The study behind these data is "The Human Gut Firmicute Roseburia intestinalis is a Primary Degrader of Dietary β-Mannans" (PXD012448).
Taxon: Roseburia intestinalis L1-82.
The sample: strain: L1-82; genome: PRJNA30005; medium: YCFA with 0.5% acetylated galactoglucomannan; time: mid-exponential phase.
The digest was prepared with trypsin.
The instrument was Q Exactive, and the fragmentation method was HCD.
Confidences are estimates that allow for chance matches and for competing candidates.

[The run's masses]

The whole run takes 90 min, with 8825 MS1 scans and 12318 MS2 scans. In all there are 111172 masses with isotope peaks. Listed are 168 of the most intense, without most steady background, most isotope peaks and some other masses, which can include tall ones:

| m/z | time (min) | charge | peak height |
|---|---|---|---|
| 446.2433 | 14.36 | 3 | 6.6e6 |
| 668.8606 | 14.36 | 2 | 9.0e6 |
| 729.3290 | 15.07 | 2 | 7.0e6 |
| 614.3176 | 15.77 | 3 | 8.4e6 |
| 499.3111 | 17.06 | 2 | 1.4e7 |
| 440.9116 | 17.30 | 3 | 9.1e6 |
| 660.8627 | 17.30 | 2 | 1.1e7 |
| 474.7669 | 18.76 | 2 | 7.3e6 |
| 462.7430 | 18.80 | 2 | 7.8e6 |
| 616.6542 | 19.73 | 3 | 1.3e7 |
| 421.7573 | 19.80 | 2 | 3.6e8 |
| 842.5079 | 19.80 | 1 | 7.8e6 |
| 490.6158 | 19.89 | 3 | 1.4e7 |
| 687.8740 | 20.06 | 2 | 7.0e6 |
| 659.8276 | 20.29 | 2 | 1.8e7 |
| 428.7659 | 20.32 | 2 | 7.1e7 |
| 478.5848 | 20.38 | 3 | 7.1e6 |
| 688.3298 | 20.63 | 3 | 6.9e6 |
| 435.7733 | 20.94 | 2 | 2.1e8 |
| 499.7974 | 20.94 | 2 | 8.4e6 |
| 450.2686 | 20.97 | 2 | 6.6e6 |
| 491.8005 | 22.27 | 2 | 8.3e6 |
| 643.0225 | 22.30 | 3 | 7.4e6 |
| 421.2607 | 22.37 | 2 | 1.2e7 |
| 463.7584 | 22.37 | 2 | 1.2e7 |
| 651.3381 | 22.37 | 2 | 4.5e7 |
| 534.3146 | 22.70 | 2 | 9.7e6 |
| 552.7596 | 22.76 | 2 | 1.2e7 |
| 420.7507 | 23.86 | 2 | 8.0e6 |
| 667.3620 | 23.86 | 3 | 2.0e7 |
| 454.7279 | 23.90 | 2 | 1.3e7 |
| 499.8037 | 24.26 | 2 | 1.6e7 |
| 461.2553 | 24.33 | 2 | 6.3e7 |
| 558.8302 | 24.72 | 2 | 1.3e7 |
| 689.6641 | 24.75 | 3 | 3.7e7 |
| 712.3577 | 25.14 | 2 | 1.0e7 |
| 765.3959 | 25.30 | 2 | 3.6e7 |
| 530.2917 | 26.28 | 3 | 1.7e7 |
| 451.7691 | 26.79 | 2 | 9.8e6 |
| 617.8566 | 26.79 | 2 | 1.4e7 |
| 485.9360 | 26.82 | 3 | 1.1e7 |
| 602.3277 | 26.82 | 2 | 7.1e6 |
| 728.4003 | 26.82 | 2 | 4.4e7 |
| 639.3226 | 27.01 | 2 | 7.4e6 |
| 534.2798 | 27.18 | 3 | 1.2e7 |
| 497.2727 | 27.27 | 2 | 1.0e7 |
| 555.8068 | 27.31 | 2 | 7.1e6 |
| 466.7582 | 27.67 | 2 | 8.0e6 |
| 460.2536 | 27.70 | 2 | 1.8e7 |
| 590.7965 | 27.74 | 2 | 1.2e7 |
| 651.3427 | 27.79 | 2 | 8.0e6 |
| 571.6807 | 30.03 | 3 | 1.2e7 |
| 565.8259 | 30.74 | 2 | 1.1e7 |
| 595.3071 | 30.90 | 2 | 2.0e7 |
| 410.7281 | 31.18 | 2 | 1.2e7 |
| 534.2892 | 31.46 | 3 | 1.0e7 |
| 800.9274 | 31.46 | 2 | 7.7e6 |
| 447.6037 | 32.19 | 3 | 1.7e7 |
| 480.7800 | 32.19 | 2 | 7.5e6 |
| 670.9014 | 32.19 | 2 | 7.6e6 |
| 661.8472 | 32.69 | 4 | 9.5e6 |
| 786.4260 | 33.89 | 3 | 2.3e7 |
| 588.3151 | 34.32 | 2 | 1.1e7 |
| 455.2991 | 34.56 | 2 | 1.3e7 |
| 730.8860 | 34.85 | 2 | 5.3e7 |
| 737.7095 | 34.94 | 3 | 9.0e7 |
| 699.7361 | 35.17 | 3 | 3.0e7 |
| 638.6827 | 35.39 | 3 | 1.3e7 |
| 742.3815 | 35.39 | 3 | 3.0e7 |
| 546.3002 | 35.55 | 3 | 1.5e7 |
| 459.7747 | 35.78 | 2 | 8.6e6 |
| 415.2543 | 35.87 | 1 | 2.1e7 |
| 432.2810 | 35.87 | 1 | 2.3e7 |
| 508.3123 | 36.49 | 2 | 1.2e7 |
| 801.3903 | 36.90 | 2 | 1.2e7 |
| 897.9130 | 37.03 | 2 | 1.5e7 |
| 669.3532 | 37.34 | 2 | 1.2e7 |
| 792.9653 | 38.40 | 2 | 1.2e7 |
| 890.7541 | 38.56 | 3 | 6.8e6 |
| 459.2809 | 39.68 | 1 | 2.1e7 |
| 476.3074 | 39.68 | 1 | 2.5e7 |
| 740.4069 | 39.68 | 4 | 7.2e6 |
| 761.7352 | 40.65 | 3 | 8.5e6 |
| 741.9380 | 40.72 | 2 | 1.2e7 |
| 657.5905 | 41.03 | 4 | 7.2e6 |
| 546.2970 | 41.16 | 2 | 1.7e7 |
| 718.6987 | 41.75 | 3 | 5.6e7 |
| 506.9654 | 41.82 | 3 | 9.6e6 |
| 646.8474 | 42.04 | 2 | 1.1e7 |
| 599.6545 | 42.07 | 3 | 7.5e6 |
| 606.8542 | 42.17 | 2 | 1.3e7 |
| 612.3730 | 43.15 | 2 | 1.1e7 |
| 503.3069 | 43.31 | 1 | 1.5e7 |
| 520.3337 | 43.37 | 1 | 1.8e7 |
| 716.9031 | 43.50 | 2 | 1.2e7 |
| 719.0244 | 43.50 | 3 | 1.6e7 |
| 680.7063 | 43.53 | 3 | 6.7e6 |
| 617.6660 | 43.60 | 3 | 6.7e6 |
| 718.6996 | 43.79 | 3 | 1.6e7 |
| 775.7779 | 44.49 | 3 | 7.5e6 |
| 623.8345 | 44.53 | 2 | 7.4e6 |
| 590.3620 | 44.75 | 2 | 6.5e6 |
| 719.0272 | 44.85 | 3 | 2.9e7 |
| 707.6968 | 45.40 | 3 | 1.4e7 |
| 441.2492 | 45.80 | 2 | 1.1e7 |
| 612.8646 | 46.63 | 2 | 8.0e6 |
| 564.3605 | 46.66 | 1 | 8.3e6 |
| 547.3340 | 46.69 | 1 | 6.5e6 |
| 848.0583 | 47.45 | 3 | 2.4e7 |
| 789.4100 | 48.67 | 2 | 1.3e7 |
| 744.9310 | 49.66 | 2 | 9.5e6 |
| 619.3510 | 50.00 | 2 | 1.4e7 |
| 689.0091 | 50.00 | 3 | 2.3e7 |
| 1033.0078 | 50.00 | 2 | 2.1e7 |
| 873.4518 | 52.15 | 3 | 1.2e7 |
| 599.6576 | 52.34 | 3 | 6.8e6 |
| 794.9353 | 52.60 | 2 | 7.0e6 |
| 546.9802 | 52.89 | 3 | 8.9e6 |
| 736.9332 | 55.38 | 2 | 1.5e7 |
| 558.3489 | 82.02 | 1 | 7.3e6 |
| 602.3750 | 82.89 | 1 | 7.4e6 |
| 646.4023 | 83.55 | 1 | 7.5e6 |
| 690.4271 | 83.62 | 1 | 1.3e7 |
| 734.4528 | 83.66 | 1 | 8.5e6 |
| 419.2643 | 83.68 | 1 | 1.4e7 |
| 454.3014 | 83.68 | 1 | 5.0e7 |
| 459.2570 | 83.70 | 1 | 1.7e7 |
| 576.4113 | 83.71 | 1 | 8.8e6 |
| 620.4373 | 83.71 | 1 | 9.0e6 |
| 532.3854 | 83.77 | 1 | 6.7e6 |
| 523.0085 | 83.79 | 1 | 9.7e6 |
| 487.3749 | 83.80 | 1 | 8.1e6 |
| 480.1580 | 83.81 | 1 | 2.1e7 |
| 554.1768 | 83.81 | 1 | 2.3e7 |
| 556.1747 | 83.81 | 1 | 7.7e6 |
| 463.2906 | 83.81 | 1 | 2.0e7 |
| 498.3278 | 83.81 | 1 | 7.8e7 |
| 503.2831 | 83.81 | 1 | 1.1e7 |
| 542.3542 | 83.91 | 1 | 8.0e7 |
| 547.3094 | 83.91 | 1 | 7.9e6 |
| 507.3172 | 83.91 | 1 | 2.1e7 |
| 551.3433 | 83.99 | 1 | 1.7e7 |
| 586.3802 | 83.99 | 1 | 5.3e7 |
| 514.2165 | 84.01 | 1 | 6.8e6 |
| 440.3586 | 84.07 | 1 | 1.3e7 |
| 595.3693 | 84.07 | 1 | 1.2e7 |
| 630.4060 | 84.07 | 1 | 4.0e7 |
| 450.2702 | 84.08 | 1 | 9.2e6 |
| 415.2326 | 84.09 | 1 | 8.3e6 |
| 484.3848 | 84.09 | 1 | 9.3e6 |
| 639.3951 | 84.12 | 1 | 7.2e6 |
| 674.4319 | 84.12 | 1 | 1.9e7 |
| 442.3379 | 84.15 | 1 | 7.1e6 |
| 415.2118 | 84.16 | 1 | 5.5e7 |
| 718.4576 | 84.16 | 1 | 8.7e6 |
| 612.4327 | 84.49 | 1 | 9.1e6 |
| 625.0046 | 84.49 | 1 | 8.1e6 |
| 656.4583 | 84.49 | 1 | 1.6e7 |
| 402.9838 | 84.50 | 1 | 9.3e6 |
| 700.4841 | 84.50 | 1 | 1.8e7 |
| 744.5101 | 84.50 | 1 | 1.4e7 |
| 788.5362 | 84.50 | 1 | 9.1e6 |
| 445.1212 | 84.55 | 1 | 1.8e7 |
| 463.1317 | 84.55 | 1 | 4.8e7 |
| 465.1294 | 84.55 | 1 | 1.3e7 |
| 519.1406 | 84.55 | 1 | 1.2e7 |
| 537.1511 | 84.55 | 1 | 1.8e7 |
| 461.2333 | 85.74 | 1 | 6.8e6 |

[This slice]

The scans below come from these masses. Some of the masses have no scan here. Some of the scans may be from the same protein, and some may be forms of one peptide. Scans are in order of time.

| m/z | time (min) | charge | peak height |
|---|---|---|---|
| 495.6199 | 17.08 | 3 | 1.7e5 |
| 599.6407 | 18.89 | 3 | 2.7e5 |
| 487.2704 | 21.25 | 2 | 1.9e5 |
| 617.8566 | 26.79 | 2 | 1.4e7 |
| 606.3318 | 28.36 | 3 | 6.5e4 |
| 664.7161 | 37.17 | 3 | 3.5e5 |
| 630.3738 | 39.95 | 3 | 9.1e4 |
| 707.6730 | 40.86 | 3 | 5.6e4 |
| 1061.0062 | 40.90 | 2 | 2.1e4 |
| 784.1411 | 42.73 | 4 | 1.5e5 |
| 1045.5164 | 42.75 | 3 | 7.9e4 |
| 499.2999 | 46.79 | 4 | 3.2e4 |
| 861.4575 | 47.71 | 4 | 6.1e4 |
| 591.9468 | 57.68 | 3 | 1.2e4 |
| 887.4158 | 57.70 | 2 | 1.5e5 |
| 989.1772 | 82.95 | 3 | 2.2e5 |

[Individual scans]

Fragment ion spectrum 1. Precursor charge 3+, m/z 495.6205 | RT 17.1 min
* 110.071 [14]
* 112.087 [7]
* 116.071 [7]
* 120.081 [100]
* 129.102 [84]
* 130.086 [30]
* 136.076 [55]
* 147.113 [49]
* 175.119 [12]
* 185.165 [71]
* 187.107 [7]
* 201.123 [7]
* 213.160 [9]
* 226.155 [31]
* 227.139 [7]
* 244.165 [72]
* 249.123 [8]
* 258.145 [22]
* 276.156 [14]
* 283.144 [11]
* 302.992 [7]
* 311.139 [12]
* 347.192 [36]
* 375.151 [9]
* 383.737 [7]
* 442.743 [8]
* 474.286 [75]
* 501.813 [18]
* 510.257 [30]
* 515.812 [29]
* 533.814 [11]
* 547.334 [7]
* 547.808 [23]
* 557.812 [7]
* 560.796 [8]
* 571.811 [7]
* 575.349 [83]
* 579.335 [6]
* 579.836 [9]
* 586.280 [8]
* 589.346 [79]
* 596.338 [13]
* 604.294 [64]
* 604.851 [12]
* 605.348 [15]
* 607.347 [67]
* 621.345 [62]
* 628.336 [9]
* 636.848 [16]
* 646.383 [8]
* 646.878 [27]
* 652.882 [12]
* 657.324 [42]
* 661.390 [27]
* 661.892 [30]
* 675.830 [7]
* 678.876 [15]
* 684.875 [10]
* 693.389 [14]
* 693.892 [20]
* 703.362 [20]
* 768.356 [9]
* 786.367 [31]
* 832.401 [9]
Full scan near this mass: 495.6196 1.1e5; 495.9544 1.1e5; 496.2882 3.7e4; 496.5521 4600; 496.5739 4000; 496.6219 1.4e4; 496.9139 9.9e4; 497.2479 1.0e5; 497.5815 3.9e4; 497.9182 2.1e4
Matched peaks: 147.113 y1 +K; 244.165 y2 +P; 579.335 y9++; 636.848 y10++ +D; 693.389 y11++ +I; 213.160 b2 +VI; 442.743 b7++; 547.808 b9++ +PL; 621.345 b10++ +F; 129.102 y1-H2O; 130.086 y1-NH3; 226.155 y2-H2O; 227.139 y2-NH3; 547.334 y9-CH4SO++; 604.851 y10-CH4SO++; 628.336 y10-NH3++; 661.390 y11-CH4SO++; 684.875 y11-NH3++; 185.165 a2; 474.286 parent-CH4SO+++; 112.087 imm. R-NH3; 120.081 imm. F; 579.836 y9++ iso1; 605.348 y10-CH4SO++ iso1; 661.892 y11-CH4SO++ iso1; 693.892 y11++ iso1
Candidate sequences:
1) VIDRPM(+15.99)RPLFPK - 0.99
Source protein: Polyribonucleotide nucleotidyltransferase (pnp, C7GDJ9)

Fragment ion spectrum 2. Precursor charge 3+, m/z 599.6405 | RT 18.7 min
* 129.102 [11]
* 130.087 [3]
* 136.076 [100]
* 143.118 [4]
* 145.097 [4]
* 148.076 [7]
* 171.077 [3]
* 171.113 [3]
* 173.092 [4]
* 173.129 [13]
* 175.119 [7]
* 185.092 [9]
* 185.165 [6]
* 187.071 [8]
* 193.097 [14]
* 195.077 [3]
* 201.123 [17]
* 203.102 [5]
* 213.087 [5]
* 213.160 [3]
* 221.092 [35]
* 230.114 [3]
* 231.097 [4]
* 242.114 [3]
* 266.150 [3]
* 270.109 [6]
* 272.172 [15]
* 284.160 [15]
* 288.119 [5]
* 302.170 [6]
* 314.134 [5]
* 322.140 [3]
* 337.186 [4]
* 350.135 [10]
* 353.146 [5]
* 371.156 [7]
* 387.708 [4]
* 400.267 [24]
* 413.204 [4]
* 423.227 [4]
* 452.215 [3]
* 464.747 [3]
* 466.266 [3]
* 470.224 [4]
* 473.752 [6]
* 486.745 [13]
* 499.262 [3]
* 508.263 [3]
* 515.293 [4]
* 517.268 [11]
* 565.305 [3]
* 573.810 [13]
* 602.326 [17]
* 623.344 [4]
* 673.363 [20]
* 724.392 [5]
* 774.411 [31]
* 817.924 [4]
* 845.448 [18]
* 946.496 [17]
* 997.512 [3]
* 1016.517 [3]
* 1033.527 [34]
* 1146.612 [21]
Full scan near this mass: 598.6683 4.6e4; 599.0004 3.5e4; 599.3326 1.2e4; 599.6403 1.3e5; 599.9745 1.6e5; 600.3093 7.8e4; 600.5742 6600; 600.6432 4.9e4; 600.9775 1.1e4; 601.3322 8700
Matched peaks: 175.119 y1 +R; 272.172 y2 +P; 400.267 y3 +K; 515.293 y4 +D; 602.326 y5 +S; 673.363 y6 +A; 337.186 y6++; 774.411 y7 +T; 387.708 y7++; 845.448 y8 +A; 423.227 y8++; 946.496 y9 +T; 473.752 y9++; 1033.527 y10 +S; 517.268 y10++; 1146.612 y11 +L; 573.810 y11++; 623.344 y12++ +V; 724.392 y14++ +TT; 221.092 b2 +YG; 350.135 b3 +E; 464.747 y9-H2O++; 508.263 y10-H2O++; 193.097 a2; 322.140 a3; 145.097 TA-CO internal; 173.092 TA internal; 173.129 TV-CO internal; 185.092 TT-H2O internal; 185.165 VL-CO internal; 187.071 GE internal; 201.123 TV internal; 203.102 TT internal; 213.087 ET-H2O internal; 213.160 VL internal; 231.097 ET internal; 270.109 GET-H2O internal; 284.160 TTV-H2O internal; 288.119 GET internal; 302.170 TTV internal; 136.076 imm. Y
Candidate sequences:
1) YGETTVLSTATASDKPR - 0.99
Source protein: Polyribonucleotide nucleotidyltransferase (pnp, C7GDJ9)

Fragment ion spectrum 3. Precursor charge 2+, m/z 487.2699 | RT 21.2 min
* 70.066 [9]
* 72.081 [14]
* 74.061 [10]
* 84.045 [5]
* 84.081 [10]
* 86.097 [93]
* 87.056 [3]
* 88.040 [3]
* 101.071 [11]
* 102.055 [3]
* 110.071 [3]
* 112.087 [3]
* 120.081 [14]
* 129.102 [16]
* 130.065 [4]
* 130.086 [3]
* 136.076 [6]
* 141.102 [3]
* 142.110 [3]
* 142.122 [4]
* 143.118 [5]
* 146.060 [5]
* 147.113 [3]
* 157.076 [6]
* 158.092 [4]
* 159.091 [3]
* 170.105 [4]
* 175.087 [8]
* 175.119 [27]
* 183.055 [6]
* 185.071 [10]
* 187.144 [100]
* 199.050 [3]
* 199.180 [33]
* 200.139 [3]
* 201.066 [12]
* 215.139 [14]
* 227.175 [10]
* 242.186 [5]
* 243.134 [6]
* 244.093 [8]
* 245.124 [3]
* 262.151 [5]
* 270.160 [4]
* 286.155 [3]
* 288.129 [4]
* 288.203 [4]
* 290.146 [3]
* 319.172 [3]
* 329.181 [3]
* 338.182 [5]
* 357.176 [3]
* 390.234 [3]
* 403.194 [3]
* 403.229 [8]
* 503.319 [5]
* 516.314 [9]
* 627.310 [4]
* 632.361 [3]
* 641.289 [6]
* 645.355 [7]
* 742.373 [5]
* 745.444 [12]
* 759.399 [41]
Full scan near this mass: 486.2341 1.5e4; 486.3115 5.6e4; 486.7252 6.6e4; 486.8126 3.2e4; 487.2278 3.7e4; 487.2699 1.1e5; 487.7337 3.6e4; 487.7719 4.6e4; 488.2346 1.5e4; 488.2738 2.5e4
Matched peaks: 175.119 y1 +R; 290.146 y2 +D; 403.229 y3 +I; 516.314 y4 +I; 645.355 y5 +E; 759.399 y6 +N; 215.139 b2 +TI; 329.181 b3 +N; 158.092 y1-NH3; 742.373 y6-NH3; 74.061 a1; 187.144 a2; 199.180 II-CO internal; 227.175 II internal; 243.134 EI internal; 244.093 NE internal; 357.176 INE internal; 84.045 imm. E-H2O; 86.097 imm. L/I; 87.056 imm. N; 88.040 imm. D; 102.055 imm. E; 112.087 imm. R-NH3
Candidate sequences:
1) TINEIIDR - 0.99
Source protein: Polyribonucleotide nucleotidyltransferase (pnp, C7GDJ9)

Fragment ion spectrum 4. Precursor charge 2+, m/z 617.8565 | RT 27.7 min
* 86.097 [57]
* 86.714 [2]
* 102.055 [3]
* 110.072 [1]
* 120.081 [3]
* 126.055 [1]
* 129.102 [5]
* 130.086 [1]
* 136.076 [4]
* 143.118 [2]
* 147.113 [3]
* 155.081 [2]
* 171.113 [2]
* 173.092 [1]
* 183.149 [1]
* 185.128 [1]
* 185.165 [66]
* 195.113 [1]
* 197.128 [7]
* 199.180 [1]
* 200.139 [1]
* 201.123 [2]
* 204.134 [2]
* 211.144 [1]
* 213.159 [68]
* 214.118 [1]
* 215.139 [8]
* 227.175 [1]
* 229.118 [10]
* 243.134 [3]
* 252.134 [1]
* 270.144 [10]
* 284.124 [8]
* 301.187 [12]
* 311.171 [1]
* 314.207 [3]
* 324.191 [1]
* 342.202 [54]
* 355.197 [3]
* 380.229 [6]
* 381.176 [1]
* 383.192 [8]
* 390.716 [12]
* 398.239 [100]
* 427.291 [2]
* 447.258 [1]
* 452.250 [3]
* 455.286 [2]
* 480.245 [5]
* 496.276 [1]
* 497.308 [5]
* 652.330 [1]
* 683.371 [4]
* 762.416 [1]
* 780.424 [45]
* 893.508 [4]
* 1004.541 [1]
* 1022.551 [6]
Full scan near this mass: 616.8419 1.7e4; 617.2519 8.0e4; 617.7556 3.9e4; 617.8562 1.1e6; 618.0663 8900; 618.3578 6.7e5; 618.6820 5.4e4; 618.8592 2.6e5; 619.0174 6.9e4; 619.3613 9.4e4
Matched peaks: -
Candidate sequences: unassigned

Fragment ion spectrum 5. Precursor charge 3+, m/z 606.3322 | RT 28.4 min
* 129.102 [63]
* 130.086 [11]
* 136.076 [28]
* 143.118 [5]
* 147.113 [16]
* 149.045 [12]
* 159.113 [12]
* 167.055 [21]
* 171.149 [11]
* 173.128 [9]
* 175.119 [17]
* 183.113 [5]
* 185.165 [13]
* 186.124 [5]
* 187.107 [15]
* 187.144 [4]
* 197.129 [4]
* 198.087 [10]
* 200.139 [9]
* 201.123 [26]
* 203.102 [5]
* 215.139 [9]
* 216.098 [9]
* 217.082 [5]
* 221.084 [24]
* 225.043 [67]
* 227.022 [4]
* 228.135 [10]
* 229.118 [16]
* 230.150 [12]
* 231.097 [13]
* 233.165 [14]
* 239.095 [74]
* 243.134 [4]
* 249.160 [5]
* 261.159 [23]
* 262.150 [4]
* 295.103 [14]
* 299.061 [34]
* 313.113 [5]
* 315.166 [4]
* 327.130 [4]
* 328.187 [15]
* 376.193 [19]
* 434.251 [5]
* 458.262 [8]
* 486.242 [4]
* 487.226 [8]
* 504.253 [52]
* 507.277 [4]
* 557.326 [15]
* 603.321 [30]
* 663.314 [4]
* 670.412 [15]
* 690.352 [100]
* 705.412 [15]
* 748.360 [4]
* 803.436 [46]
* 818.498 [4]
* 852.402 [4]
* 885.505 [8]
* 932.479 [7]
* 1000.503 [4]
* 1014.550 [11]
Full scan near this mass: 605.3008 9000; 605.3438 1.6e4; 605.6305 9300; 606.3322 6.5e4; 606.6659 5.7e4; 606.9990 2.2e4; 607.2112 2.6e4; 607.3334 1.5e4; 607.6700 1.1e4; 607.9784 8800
Matched peaks: 175.119 y1 +R; 262.150 y2 +S; 376.193 y3 +N; 504.253 y4 +Q; 603.321 y5 +V; 690.352 y6 +S; 803.436 y7 +L; 932.479 y8 +E; 230.150 b2 +TK; 458.262 b4 +LD; 557.326 b5 +V; 670.412 b6 +L; 885.505 b8 +NT; 1014.550 b9 +E; 486.242 y4-H2O; 487.226 y4-NH3; 434.251 b8-H2O++; 315.166 SVQ internal; 328.187 LDV internal
Candidate sequences:
1) TKLDVLNTELSVQNSR - 0.99
Source protein: GTP pyrophosphokinase YwaC (ywaC_4, C7GDT4)

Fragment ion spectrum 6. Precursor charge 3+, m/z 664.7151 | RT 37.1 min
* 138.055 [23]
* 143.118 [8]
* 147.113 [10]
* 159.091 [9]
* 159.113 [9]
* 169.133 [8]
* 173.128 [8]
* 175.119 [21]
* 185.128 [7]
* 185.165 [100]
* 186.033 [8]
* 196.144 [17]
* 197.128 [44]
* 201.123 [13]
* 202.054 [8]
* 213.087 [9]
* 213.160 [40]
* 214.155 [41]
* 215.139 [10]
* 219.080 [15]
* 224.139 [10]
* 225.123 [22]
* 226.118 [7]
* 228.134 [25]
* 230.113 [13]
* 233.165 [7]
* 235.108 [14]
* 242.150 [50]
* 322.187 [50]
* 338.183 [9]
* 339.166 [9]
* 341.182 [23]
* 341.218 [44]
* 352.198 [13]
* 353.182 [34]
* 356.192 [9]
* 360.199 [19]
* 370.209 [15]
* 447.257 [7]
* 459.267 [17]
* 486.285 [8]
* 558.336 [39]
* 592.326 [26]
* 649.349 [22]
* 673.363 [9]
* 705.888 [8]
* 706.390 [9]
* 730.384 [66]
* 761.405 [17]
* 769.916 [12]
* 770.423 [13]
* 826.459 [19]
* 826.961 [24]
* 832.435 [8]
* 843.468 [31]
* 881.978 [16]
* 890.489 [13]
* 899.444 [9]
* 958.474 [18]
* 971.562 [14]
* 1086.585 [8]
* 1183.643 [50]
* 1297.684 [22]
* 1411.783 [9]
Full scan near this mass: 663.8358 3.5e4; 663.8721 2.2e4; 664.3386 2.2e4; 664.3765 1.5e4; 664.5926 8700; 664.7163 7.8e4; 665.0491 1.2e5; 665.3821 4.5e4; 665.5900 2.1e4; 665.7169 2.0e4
Matched peaks: 175.119 y1 +R; 360.199 y3 +GQ; 459.267 y4 +V; 558.336 y5 +V; 673.363 y6 +D; 730.384 y7 +G; 843.468 y8 +I; 971.562 y9 +K; 486.285 y9++; 1086.585 y10 +D; 1183.643 y11 +P; 592.326 y11++; 1297.684 y12 +N; 649.349 y12++; 705.888 y13++ +I; 769.916 y14++ +Q; 826.459 y15++ +I; 890.489 y16++ +Q; 213.160 b2 +IV; 341.218 b3 +Q; 761.405 y14-NH3++; 881.978 y16-NH3++; 185.165 a2; 213.087 PD internal; 214.155 QI-CO internal; 228.134 VQ internal; 242.150 QI internal; 341.182 PDK internal; 356.192 QIN internal; 370.209 QIQ internal; 706.390 y13++ iso1; 770.423 y14++ iso1; 826.961 y15++ iso1
Candidate sequences:
1) IVQIQINPDKIGDVVGQR - 0.99
Source protein: Polyribonucleotide nucleotidyltransferase (pnp, C7GDJ9)

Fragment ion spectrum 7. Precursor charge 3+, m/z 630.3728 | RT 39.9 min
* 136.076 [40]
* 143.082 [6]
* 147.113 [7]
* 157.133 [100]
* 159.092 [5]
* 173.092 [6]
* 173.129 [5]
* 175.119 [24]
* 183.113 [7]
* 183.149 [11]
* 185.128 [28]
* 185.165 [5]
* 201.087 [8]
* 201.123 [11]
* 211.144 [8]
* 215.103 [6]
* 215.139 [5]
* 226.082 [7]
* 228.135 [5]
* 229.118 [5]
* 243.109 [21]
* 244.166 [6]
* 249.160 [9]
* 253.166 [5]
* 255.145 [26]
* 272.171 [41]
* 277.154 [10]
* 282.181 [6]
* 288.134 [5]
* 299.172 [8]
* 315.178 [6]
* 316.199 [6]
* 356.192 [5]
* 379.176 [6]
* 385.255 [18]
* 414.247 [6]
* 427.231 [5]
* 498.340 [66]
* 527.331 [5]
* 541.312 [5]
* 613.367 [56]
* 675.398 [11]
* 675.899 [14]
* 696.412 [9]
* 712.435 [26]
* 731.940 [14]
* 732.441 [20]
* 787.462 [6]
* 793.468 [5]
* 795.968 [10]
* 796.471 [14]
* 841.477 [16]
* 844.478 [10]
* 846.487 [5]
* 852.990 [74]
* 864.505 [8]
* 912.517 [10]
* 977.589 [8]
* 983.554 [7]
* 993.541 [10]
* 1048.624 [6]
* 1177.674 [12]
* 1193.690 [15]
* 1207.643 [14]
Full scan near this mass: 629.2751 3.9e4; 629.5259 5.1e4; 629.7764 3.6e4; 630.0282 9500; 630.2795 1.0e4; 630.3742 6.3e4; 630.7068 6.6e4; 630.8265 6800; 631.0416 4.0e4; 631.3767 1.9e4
Matched peaks: 175.119 y1 +R; 272.171 y2 +P; 385.255 y3 +I; 498.340 y4 +L; 613.367 y5 +D; 712.435 y6 +V; 841.477 y7 +E; 912.517 y8 +A; 983.554 y9 +A; 1193.690 y11 +PL; 675.398 y12++ +R; 731.940 y13++ +I; 795.968 y14++ +Q; 852.990 y15++ +N; 185.128 b2 +AI; 299.172 b3 +N; 427.231 b4 +Q; 696.412 b6 +IR; 793.468 b7 +P; 977.589 b9 +LA; 1048.624 b10 +A; 1177.674 b11 +E; 255.145 y2-NH3; 787.462 y14-NH3++; 844.478 y15-NH3++; 157.133 a2; 143.082 AA internal; 173.092 AE-CO internal; 183.149 PL-CO internal; 201.087 AE internal; 201.123 EV-CO internal; 211.144 PL internal; 215.103 VD internal; 228.135 IN internal; 229.118 EV internal; 243.109 NQ internal; 282.181 PLA internal; 356.192 INQ internal; 675.899 y12++ iso1; 732.441 y13++ iso1; 796.471 y14++ iso1
Candidate sequences:
1) AINQIRPLAAEVDLIPR - 0.99
Source protein: Polyribonucleotide nucleotidyltransferase (pnp, C7GDJ9)

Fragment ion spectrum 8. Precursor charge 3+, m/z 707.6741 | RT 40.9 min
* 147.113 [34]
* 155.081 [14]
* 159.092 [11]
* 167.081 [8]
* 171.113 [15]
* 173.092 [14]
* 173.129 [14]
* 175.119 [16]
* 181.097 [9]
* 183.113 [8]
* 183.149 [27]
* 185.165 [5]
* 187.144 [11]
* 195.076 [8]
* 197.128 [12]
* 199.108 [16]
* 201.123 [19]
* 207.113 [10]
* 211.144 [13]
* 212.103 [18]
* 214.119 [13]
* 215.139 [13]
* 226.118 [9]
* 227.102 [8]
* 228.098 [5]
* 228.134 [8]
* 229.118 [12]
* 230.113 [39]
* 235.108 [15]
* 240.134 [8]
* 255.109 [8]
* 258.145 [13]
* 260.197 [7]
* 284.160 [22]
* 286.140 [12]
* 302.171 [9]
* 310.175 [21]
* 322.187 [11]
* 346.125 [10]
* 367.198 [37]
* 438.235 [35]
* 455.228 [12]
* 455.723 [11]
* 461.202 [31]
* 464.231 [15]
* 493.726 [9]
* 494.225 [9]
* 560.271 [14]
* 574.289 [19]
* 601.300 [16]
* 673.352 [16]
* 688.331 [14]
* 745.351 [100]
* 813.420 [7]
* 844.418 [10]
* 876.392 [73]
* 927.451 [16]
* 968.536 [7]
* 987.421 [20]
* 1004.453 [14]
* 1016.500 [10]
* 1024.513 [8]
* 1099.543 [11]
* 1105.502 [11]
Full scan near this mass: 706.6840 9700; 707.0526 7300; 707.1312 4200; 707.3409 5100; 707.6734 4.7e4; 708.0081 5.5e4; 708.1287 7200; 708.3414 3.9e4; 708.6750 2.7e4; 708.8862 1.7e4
Matched peaks: 147.113 y1 +K; 310.175 y2 +Y; 367.198 y3 +G; 438.235 y4 +A; 601.300 y5 +Y; 688.331 y6 +S; 745.351 y7 +G; 876.392 y8 +M; 1004.453 y9 +Q; 1105.502 y10 +T; 211.144 b2 +LP; 574.289 b5 +TFD; 673.352 b6 +V; 844.418 b8 +NG; 1016.500 b10 +TA; 987.421 y9-NH3; 493.726 y9-H2O++; 927.451 b9-H2O; 1099.543 b11-H2O; 183.149 a2; 155.081 TA-H2O internal; 171.113 PT-CO internal; 173.092 TA internal; 181.097 PT-H2O internal; 199.108 PT internal; 207.113 YA-CO internal; 212.103 TQ-H2O internal; 214.119 VN internal; 230.113 TQ internal; 235.108 YA internal; 461.202 PTFD internal; 560.271 PTFDV internal; 494.225 y9-H2O++ iso1
Candidate sequences:
1) LPTFDVNGTATQMGSYAGYK - 0.99
Source protein: ABC transporter, solute-binding protein (cycB_1, C7GE38)

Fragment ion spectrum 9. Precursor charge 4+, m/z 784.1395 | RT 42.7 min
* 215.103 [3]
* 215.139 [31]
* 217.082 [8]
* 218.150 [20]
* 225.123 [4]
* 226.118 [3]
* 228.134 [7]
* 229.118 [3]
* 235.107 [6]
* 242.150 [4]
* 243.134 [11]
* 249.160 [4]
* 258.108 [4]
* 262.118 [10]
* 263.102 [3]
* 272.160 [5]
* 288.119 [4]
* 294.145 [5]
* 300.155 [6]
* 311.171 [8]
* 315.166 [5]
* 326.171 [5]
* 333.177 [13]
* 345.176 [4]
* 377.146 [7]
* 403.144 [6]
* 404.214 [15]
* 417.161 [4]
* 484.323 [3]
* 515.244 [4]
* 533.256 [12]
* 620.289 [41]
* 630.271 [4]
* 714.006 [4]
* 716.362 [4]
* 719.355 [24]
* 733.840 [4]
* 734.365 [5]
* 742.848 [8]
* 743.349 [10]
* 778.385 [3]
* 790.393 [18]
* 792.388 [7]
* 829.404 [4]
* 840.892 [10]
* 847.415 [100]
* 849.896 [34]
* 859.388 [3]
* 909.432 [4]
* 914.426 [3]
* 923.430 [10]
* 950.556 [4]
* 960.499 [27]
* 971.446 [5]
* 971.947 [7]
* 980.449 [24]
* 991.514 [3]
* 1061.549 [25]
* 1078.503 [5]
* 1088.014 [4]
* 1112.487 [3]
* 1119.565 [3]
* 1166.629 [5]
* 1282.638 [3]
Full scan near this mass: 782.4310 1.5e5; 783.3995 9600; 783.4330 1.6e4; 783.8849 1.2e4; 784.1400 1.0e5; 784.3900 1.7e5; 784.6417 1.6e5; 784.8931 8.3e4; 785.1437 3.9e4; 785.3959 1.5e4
Matched peaks: 218.150 y2 +AK; 333.177 y3 +D; 404.214 y4 +A; 533.256 y5 +E; 620.289 y6 +S; 719.355 y7 +V; 790.393 y8 +A; 847.415 y9 +G; 960.499 y10 +I; 1061.549 y11 +T; 243.134 b2 +EL; 734.365 b6; 991.514 b8 +KE; 1119.565 b9 +Q; 1282.638 b10 +Y; 742.848 b12++ +SD; 792.388 b13++ +V; 849.896 b14++ +D; 923.430 b15++ +F; 980.449 b16++ +N; 315.166 y3-H2O; 515.244 y5-H2O; 829.404 y9-H2O; 225.123 b2-H2O; 326.171 b3-H2O; 716.362 b6-H2O; 733.840 b12-H2O++; 840.892 b14-H2O++; 914.426 b15-H2O++; 971.446 b16-H2O++; 971.947 b16-NH3++; 1078.503 b18-H2O++; 215.139 a2; 215.103 DV internal; 217.082 TD internal; 228.134 NI internal; 235.107 DF-CO internal; 242.150 IGA internal; 258.108 EQ internal; 262.118 FN internal; 263.102 DF internal; 272.160 TIG internal; 288.119 SEA internal; 345.176 TDK internal; 377.146 DFN internal; 403.144 SEAD internal; 417.161 SDVD internal; 743.349 b12++ iso1
Candidate sequences:
1) ELTDKFKEQYSDVDFNITIGAVSEADAK - 0.99
Source protein: ABC transporter, solute-binding protein (cycB_1, C7GE38)

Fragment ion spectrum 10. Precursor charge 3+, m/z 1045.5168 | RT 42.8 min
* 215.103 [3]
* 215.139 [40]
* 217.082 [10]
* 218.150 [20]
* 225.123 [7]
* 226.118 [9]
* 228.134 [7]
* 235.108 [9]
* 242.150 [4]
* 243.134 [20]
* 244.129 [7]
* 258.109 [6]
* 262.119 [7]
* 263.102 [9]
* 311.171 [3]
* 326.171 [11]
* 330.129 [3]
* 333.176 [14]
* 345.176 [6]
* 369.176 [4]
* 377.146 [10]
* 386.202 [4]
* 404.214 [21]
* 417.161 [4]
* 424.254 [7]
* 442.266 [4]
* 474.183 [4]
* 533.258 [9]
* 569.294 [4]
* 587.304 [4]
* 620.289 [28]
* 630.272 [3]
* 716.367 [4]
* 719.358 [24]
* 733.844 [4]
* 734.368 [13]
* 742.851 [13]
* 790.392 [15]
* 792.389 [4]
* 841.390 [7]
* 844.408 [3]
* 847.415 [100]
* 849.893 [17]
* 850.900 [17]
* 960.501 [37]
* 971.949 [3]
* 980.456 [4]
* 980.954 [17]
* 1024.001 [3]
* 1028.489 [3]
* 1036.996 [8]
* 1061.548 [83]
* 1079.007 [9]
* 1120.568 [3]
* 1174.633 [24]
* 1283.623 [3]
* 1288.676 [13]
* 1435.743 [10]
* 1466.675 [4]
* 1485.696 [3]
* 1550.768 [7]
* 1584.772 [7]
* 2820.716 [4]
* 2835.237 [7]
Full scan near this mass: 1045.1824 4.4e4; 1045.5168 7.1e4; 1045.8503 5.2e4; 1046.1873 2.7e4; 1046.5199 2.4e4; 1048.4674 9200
Matched peaks: 218.150 y2 +AK; 333.176 y3 +D; 404.214 y4 +A; 533.258 y5 +E; 620.289 y6 +S; 719.358 y7 +V; 790.392 y8 +A; 847.415 y9 +G; 960.501 y10 +I; 1061.548 y11 +T; 1174.633 y12 +I; 1288.676 y13 +N; 1435.743 y14 +F; 1550.768 y15 +D; 243.134 b2 +EL; 587.304 b5 +TDK; 734.368 b6 +F; 742.851 b12++; 792.389 b13++ +V; 849.893 b14++ +D; 980.456 b16++ +FN; 1036.996 b17++ +I; 386.202 y4-H2O; 225.123 b2-H2O; 326.171 b3-H2O; 569.294 b5-H2O; 716.367 b6-H2O; 1466.675 b12-H2O; 733.844 b12-H2O++; 841.390 b14-NH3++; 971.949 b16-NH3++; 1028.489 b17-NH3++; 1079.007 b18-NH3++; 1485.696 b27-NH3++; 215.139 a2; 215.103 DV internal; 217.082 TD internal; 228.134 NI internal; 235.108 DF-CO internal; 242.150 IGA internal; 244.129 DK internal; 258.109 EQ internal; 262.119 FN internal; 263.102 DF internal; 330.129 DVD internal; 345.176 TDK internal; 377.146 DFN internal; 417.161 SDVD internal; 442.266 NITI internal; 980.954 b16++ iso1
Candidate sequences:
1) ELTDKFKEQYSDVDFNITIGAVSEADAK isolated at M+1 - 0.99
Source protein: ABC transporter, solute-binding protein (cycB_1, C7GE38)

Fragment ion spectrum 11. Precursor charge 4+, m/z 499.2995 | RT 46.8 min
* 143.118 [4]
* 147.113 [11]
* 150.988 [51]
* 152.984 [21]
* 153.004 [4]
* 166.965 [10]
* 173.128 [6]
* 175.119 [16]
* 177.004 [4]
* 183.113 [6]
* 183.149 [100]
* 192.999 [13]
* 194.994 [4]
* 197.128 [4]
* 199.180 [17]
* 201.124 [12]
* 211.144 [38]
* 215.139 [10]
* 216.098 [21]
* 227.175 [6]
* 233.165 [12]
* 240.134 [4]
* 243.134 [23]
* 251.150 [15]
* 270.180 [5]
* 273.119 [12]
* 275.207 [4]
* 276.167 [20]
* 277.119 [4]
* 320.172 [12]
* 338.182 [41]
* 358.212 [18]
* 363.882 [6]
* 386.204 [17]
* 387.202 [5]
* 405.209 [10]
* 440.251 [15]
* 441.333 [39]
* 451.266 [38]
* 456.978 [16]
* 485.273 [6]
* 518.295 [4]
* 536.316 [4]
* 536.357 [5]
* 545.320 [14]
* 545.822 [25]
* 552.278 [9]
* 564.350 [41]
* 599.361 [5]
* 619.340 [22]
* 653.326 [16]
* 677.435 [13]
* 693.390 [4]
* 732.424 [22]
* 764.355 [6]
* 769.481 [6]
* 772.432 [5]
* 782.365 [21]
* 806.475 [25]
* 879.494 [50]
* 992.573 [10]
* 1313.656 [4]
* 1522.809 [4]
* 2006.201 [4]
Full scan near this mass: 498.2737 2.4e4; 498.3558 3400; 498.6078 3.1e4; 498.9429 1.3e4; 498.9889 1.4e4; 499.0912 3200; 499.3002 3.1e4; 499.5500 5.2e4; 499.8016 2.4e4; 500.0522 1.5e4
Matched peaks: 147.113 y1 +K; 275.207 y2 +K; 518.295 y4 +NE; 619.340 y5 +T; 732.424 y6 +L; 879.494 y7 +F; 440.251 y7++; 992.573 y8 +I; 545.320 y9++ +P; 363.882 y9+++; 201.124 b2 +SL; 338.182 b3 +H; 451.266 b4 +L; 564.350 b5 +I; 677.435 b6 +L; 806.475 b7 +E; 536.316 y9-H2O++; 183.113 b2-H2O; 320.172 b3-H2O; 173.128 a2; 536.357 a5; 358.212 PIF internal
Candidate sequences:
1) SLHLILEVPIFLTNEKK - 0.99
Source protein: GTP pyrophosphokinase YwaC (ywaC_4, C7GDT4)

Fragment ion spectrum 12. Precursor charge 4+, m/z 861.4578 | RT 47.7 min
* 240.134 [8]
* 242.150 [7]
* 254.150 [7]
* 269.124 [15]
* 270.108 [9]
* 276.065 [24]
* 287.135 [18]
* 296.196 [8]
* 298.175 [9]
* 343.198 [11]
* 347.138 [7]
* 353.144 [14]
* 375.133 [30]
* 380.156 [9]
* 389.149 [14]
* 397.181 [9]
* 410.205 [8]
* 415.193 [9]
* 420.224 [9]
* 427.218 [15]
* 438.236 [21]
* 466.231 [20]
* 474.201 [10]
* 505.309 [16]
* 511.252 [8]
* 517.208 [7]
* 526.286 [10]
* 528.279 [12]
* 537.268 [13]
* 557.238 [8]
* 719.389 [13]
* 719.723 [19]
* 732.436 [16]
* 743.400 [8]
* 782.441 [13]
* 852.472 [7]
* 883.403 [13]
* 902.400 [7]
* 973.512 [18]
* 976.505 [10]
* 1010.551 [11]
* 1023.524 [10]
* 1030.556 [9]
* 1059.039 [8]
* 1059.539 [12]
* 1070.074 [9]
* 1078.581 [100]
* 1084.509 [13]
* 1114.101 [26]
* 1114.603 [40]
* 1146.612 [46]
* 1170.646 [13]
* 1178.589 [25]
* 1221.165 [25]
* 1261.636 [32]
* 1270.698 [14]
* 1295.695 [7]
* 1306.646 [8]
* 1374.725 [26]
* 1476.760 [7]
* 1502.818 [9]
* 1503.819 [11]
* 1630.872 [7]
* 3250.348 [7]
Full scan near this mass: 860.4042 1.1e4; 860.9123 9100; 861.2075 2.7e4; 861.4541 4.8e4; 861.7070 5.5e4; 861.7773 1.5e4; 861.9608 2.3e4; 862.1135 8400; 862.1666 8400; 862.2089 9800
Matched peaks: 505.309 y4; 732.436 y6 +NI; 976.505 y8 +DE; 1146.612 y10 +GL; 1261.636 y11 +D; 1374.725 y12 +I; 1502.818 y13 +K; 1630.872 y14 +Q; 973.512 y17++ +SEV; 1078.581 y19++ +PL; 719.389 y19+++; 1114.101 y20++ +A; 1170.646 y21++ +L; 1221.165 y22++ +T; 1270.698 y23++ +V; 287.135 b3 +GQT; 415.193 b4 +Q; 528.279 b5 +I; 902.400 b8 +C(+57.02)DV; 743.400 y13-NH3++; 1070.074 y19-NH3++; 269.124 b3-H2O; 270.108 b3-NH3; 397.181 b4-H2O; 511.252 b5-NH3; 1084.509 b10-H2O; 242.150 QI internal; 276.065 C(+57.02)D internal; 298.175 PLS internal; 343.198 TQI internal; 375.133 C(+57.02)DV internal; 389.149 IC(+57.02)D internal; 427.218 PLSE internal; 474.201 C(+57.02)DVV internal; 517.208 QIC(+57.02)D internal; 526.286 PLSEV internal; 719.723 y19+++ iso1; 1114.603 y20++ iso1; 1503.819 y13 iso1
Candidate sequences:
1) GQTQIC(+57.02)DVVTLAPLSEVQKIDGLDENITTKR isolated at M+1 - 0.99
Source protein: Polyribonucleotide nucleotidyltransferase (pnp, C7GDJ9)

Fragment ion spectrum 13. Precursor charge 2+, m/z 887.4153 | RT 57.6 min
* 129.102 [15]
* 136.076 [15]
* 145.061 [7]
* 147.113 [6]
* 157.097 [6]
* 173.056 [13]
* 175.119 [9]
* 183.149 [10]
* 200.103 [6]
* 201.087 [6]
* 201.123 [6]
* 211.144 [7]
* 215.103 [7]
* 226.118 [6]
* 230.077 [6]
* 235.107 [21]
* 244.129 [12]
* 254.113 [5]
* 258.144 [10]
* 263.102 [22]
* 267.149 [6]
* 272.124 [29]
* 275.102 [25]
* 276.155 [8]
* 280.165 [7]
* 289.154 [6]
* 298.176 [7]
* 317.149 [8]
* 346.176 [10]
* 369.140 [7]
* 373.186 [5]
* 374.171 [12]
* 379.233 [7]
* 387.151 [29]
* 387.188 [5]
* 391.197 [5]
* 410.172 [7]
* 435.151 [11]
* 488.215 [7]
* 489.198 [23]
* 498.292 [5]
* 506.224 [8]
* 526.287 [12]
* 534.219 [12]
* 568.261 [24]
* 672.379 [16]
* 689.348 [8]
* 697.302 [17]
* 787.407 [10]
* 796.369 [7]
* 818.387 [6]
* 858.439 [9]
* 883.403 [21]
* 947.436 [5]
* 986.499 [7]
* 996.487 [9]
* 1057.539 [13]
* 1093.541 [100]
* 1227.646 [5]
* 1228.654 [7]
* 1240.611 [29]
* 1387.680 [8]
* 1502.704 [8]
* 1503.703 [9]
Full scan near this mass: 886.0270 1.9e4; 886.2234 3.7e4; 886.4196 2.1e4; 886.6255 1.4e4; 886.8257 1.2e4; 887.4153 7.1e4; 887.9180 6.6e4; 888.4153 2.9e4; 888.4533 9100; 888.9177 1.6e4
Matched peaks: 147.113 y1 +K; 276.155 y2 +E; 568.261 y4 +YE; 697.302 y5 +E; 796.369 y6 +V; 883.403 y7 +S; 996.487 y8 +L; 1093.541 y9 +P; 1240.611 y10 +F; 1387.680 y11 +F; 1502.704 y12 +D; 173.056 b2 +DG; 272.124 b3 +V; 387.151 b4 +D; 534.219 b5 +F; 129.102 y1-H2O; 258.144 y2-H2O; 387.188 y3-H2O; 254.113 b3-H2O; 369.140 b4-H2O; 145.061 a2; 244.129 a3; 506.224 a5; 157.097 GV internal; 183.149 PL-CO internal; 201.123 LS internal; 211.144 PL internal; 215.103 VD internal; 235.107 DF-CO internal; 263.102 DF internal; 280.165 PLS-H2O internal; 298.176 PLS internal; 410.172 DFF internal; 526.287 PLSVE internal; 689.348 PLSVEY internal; 136.076 imm. Y; 1503.703 y12 iso1
Candidate sequences:
1) DGVDFFPLSVEYEEK - 0.99
Source protein: Polyribonucleotide nucleotidyltransferase (pnp, C7GDJ9)

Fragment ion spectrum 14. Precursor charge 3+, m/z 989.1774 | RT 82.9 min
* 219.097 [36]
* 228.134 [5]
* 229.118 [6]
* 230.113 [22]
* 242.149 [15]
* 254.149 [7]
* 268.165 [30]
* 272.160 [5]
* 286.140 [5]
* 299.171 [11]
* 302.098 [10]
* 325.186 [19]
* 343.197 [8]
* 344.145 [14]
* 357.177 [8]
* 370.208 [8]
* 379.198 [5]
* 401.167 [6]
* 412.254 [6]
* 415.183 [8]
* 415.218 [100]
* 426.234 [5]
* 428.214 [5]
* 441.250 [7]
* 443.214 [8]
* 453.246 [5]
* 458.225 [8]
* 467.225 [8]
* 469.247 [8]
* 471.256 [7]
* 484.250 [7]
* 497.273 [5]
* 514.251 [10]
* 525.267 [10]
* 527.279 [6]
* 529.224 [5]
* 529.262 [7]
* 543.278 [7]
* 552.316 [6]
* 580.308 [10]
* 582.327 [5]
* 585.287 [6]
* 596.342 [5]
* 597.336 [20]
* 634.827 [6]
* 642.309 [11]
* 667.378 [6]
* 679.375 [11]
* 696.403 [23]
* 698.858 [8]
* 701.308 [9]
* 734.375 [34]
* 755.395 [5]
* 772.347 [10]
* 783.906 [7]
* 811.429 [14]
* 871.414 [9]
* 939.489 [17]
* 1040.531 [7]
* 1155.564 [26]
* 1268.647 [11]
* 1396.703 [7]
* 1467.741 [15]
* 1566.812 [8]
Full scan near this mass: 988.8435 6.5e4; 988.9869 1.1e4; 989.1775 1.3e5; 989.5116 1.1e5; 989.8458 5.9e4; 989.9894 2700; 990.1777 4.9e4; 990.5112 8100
Matched peaks: 219.097 y2 +AE; 415.218 y4 +PV; 543.278 y5 +Q; 242.149 b3 +ALG; 370.208 b4 +Q; 484.250 b5 +N; 597.336 b6 +L; 696.403 b7 +V; 811.429 b8 +D; 939.489 b10 +GA; 1040.531 b11 +T; 1155.564 b12 +D; 1268.647 b13 +L; 1396.703 b14 +Q; 1467.741 b15 +A; 1566.812 b16 +V; 525.267 y5-H2O; 467.225 b5-NH3; 580.308 b6-NH3; 679.375 b7-NH3; 228.134 NL internal; 229.118 DL internal; 230.113 TQ internal; 254.149 GIT-H2O internal; 268.165 PVA internal; 272.160 GIT internal; 286.140 DAV internal; 299.171 LGQ internal; 302.098 DDA internal; 325.186 QPV internal; 343.197 ITQ internal; 344.145 LDD internal; 357.177 DLQ internal; 401.167 DDAV internal; 412.254 LQAV internal; 415.183 LDDA internal; 426.234 TQPV internal; 428.214 DLQA internal; 443.214 VLDD internal; 458.225 TDLQ internal
Candidate sequences:
1) ALGQNLVDGATDLQAVLDDAVAGITQPVAE isolated at M+1 - 0.99
Source protein: ABC transporter, solute-binding protein (cycB_1, C7GE38)

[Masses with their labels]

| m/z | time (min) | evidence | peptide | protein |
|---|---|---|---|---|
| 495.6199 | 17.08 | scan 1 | VIDRPM(+15.99)RPLFPK | pnp |
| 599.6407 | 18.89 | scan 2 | YGETTVLSTATASDKPR | pnp |
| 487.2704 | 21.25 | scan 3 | TINEIIDR | pnp |
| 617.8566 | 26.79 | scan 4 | unlabelled | - |
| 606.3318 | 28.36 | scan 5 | TKLDVLNTELSVQNSR | GTP pyrophosphokinase YwaC (C7GDT4) |
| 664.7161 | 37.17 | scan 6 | IVQIQINPDKIGDVVGQR | pnp |
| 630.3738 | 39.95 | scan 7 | AINQIRPLAAEVDLIPR | pnp |
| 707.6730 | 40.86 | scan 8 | LPTFDVNGTATQMGSYAGYK | ABC transporter, solute-binding protein (C7GE38) |
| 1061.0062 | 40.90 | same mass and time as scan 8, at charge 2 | LPTFDVNGTATQMGSYAGYK | ABC transporter, solute-binding protein (C7GE38) |
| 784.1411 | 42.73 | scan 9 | ELTDKFKEQYSDVDFNITIGAVSEADAK | ABC transporter, solute-binding protein (C7GE38) |
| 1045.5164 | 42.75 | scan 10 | ELTDKFKEQYSDVDFNITIGAVSEADAK isolated at M+1 | ABC transporter, solute-binding protein (C7GE38) |
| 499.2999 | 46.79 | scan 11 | SLHLILEVPIFLTNEKK | GTP pyrophosphokinase YwaC (C7GDT4) |
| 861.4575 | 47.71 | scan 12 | GQTQIC(+57.02)DVVTLAPLSEVQKIDGLDENITTKR isolated at M+1 | pnp |
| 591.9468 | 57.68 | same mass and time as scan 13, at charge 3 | DGVDFFPLSVEYEEK | pnp |
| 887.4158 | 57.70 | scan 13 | DGVDFFPLSVEYEEK | pnp |
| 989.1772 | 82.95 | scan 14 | ALGQNLVDGATDLQAVLDDAVAGITQPVAE isolated at M+1 | ABC transporter, solute-binding protein (C7GE38) |

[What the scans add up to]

- Scans 1, 2, 3, 6, 7, 12 and 13: 7 peptides of Polyribonucleotide nucleotidyltransferase (pnp, C7GDJ9). These scans cover residues 55-86, 114-125, 339-355, 365-395, 578-595 and 598-605 of its 719 residues.
- Scans 5 and 11: 2 peptides of GTP pyrophosphokinase YwaC (ywaC_4, C7GDT4). These scans cover residues 41-56 and 140-156 of its 230 residues.
- Scans 8, 9, 10 and 14: 3 peptides of ABC transporter, solute-binding protein (cycB_1, C7GE38). These scans cover residues 98-125, 323-342 and 419-448 of its 448 residues.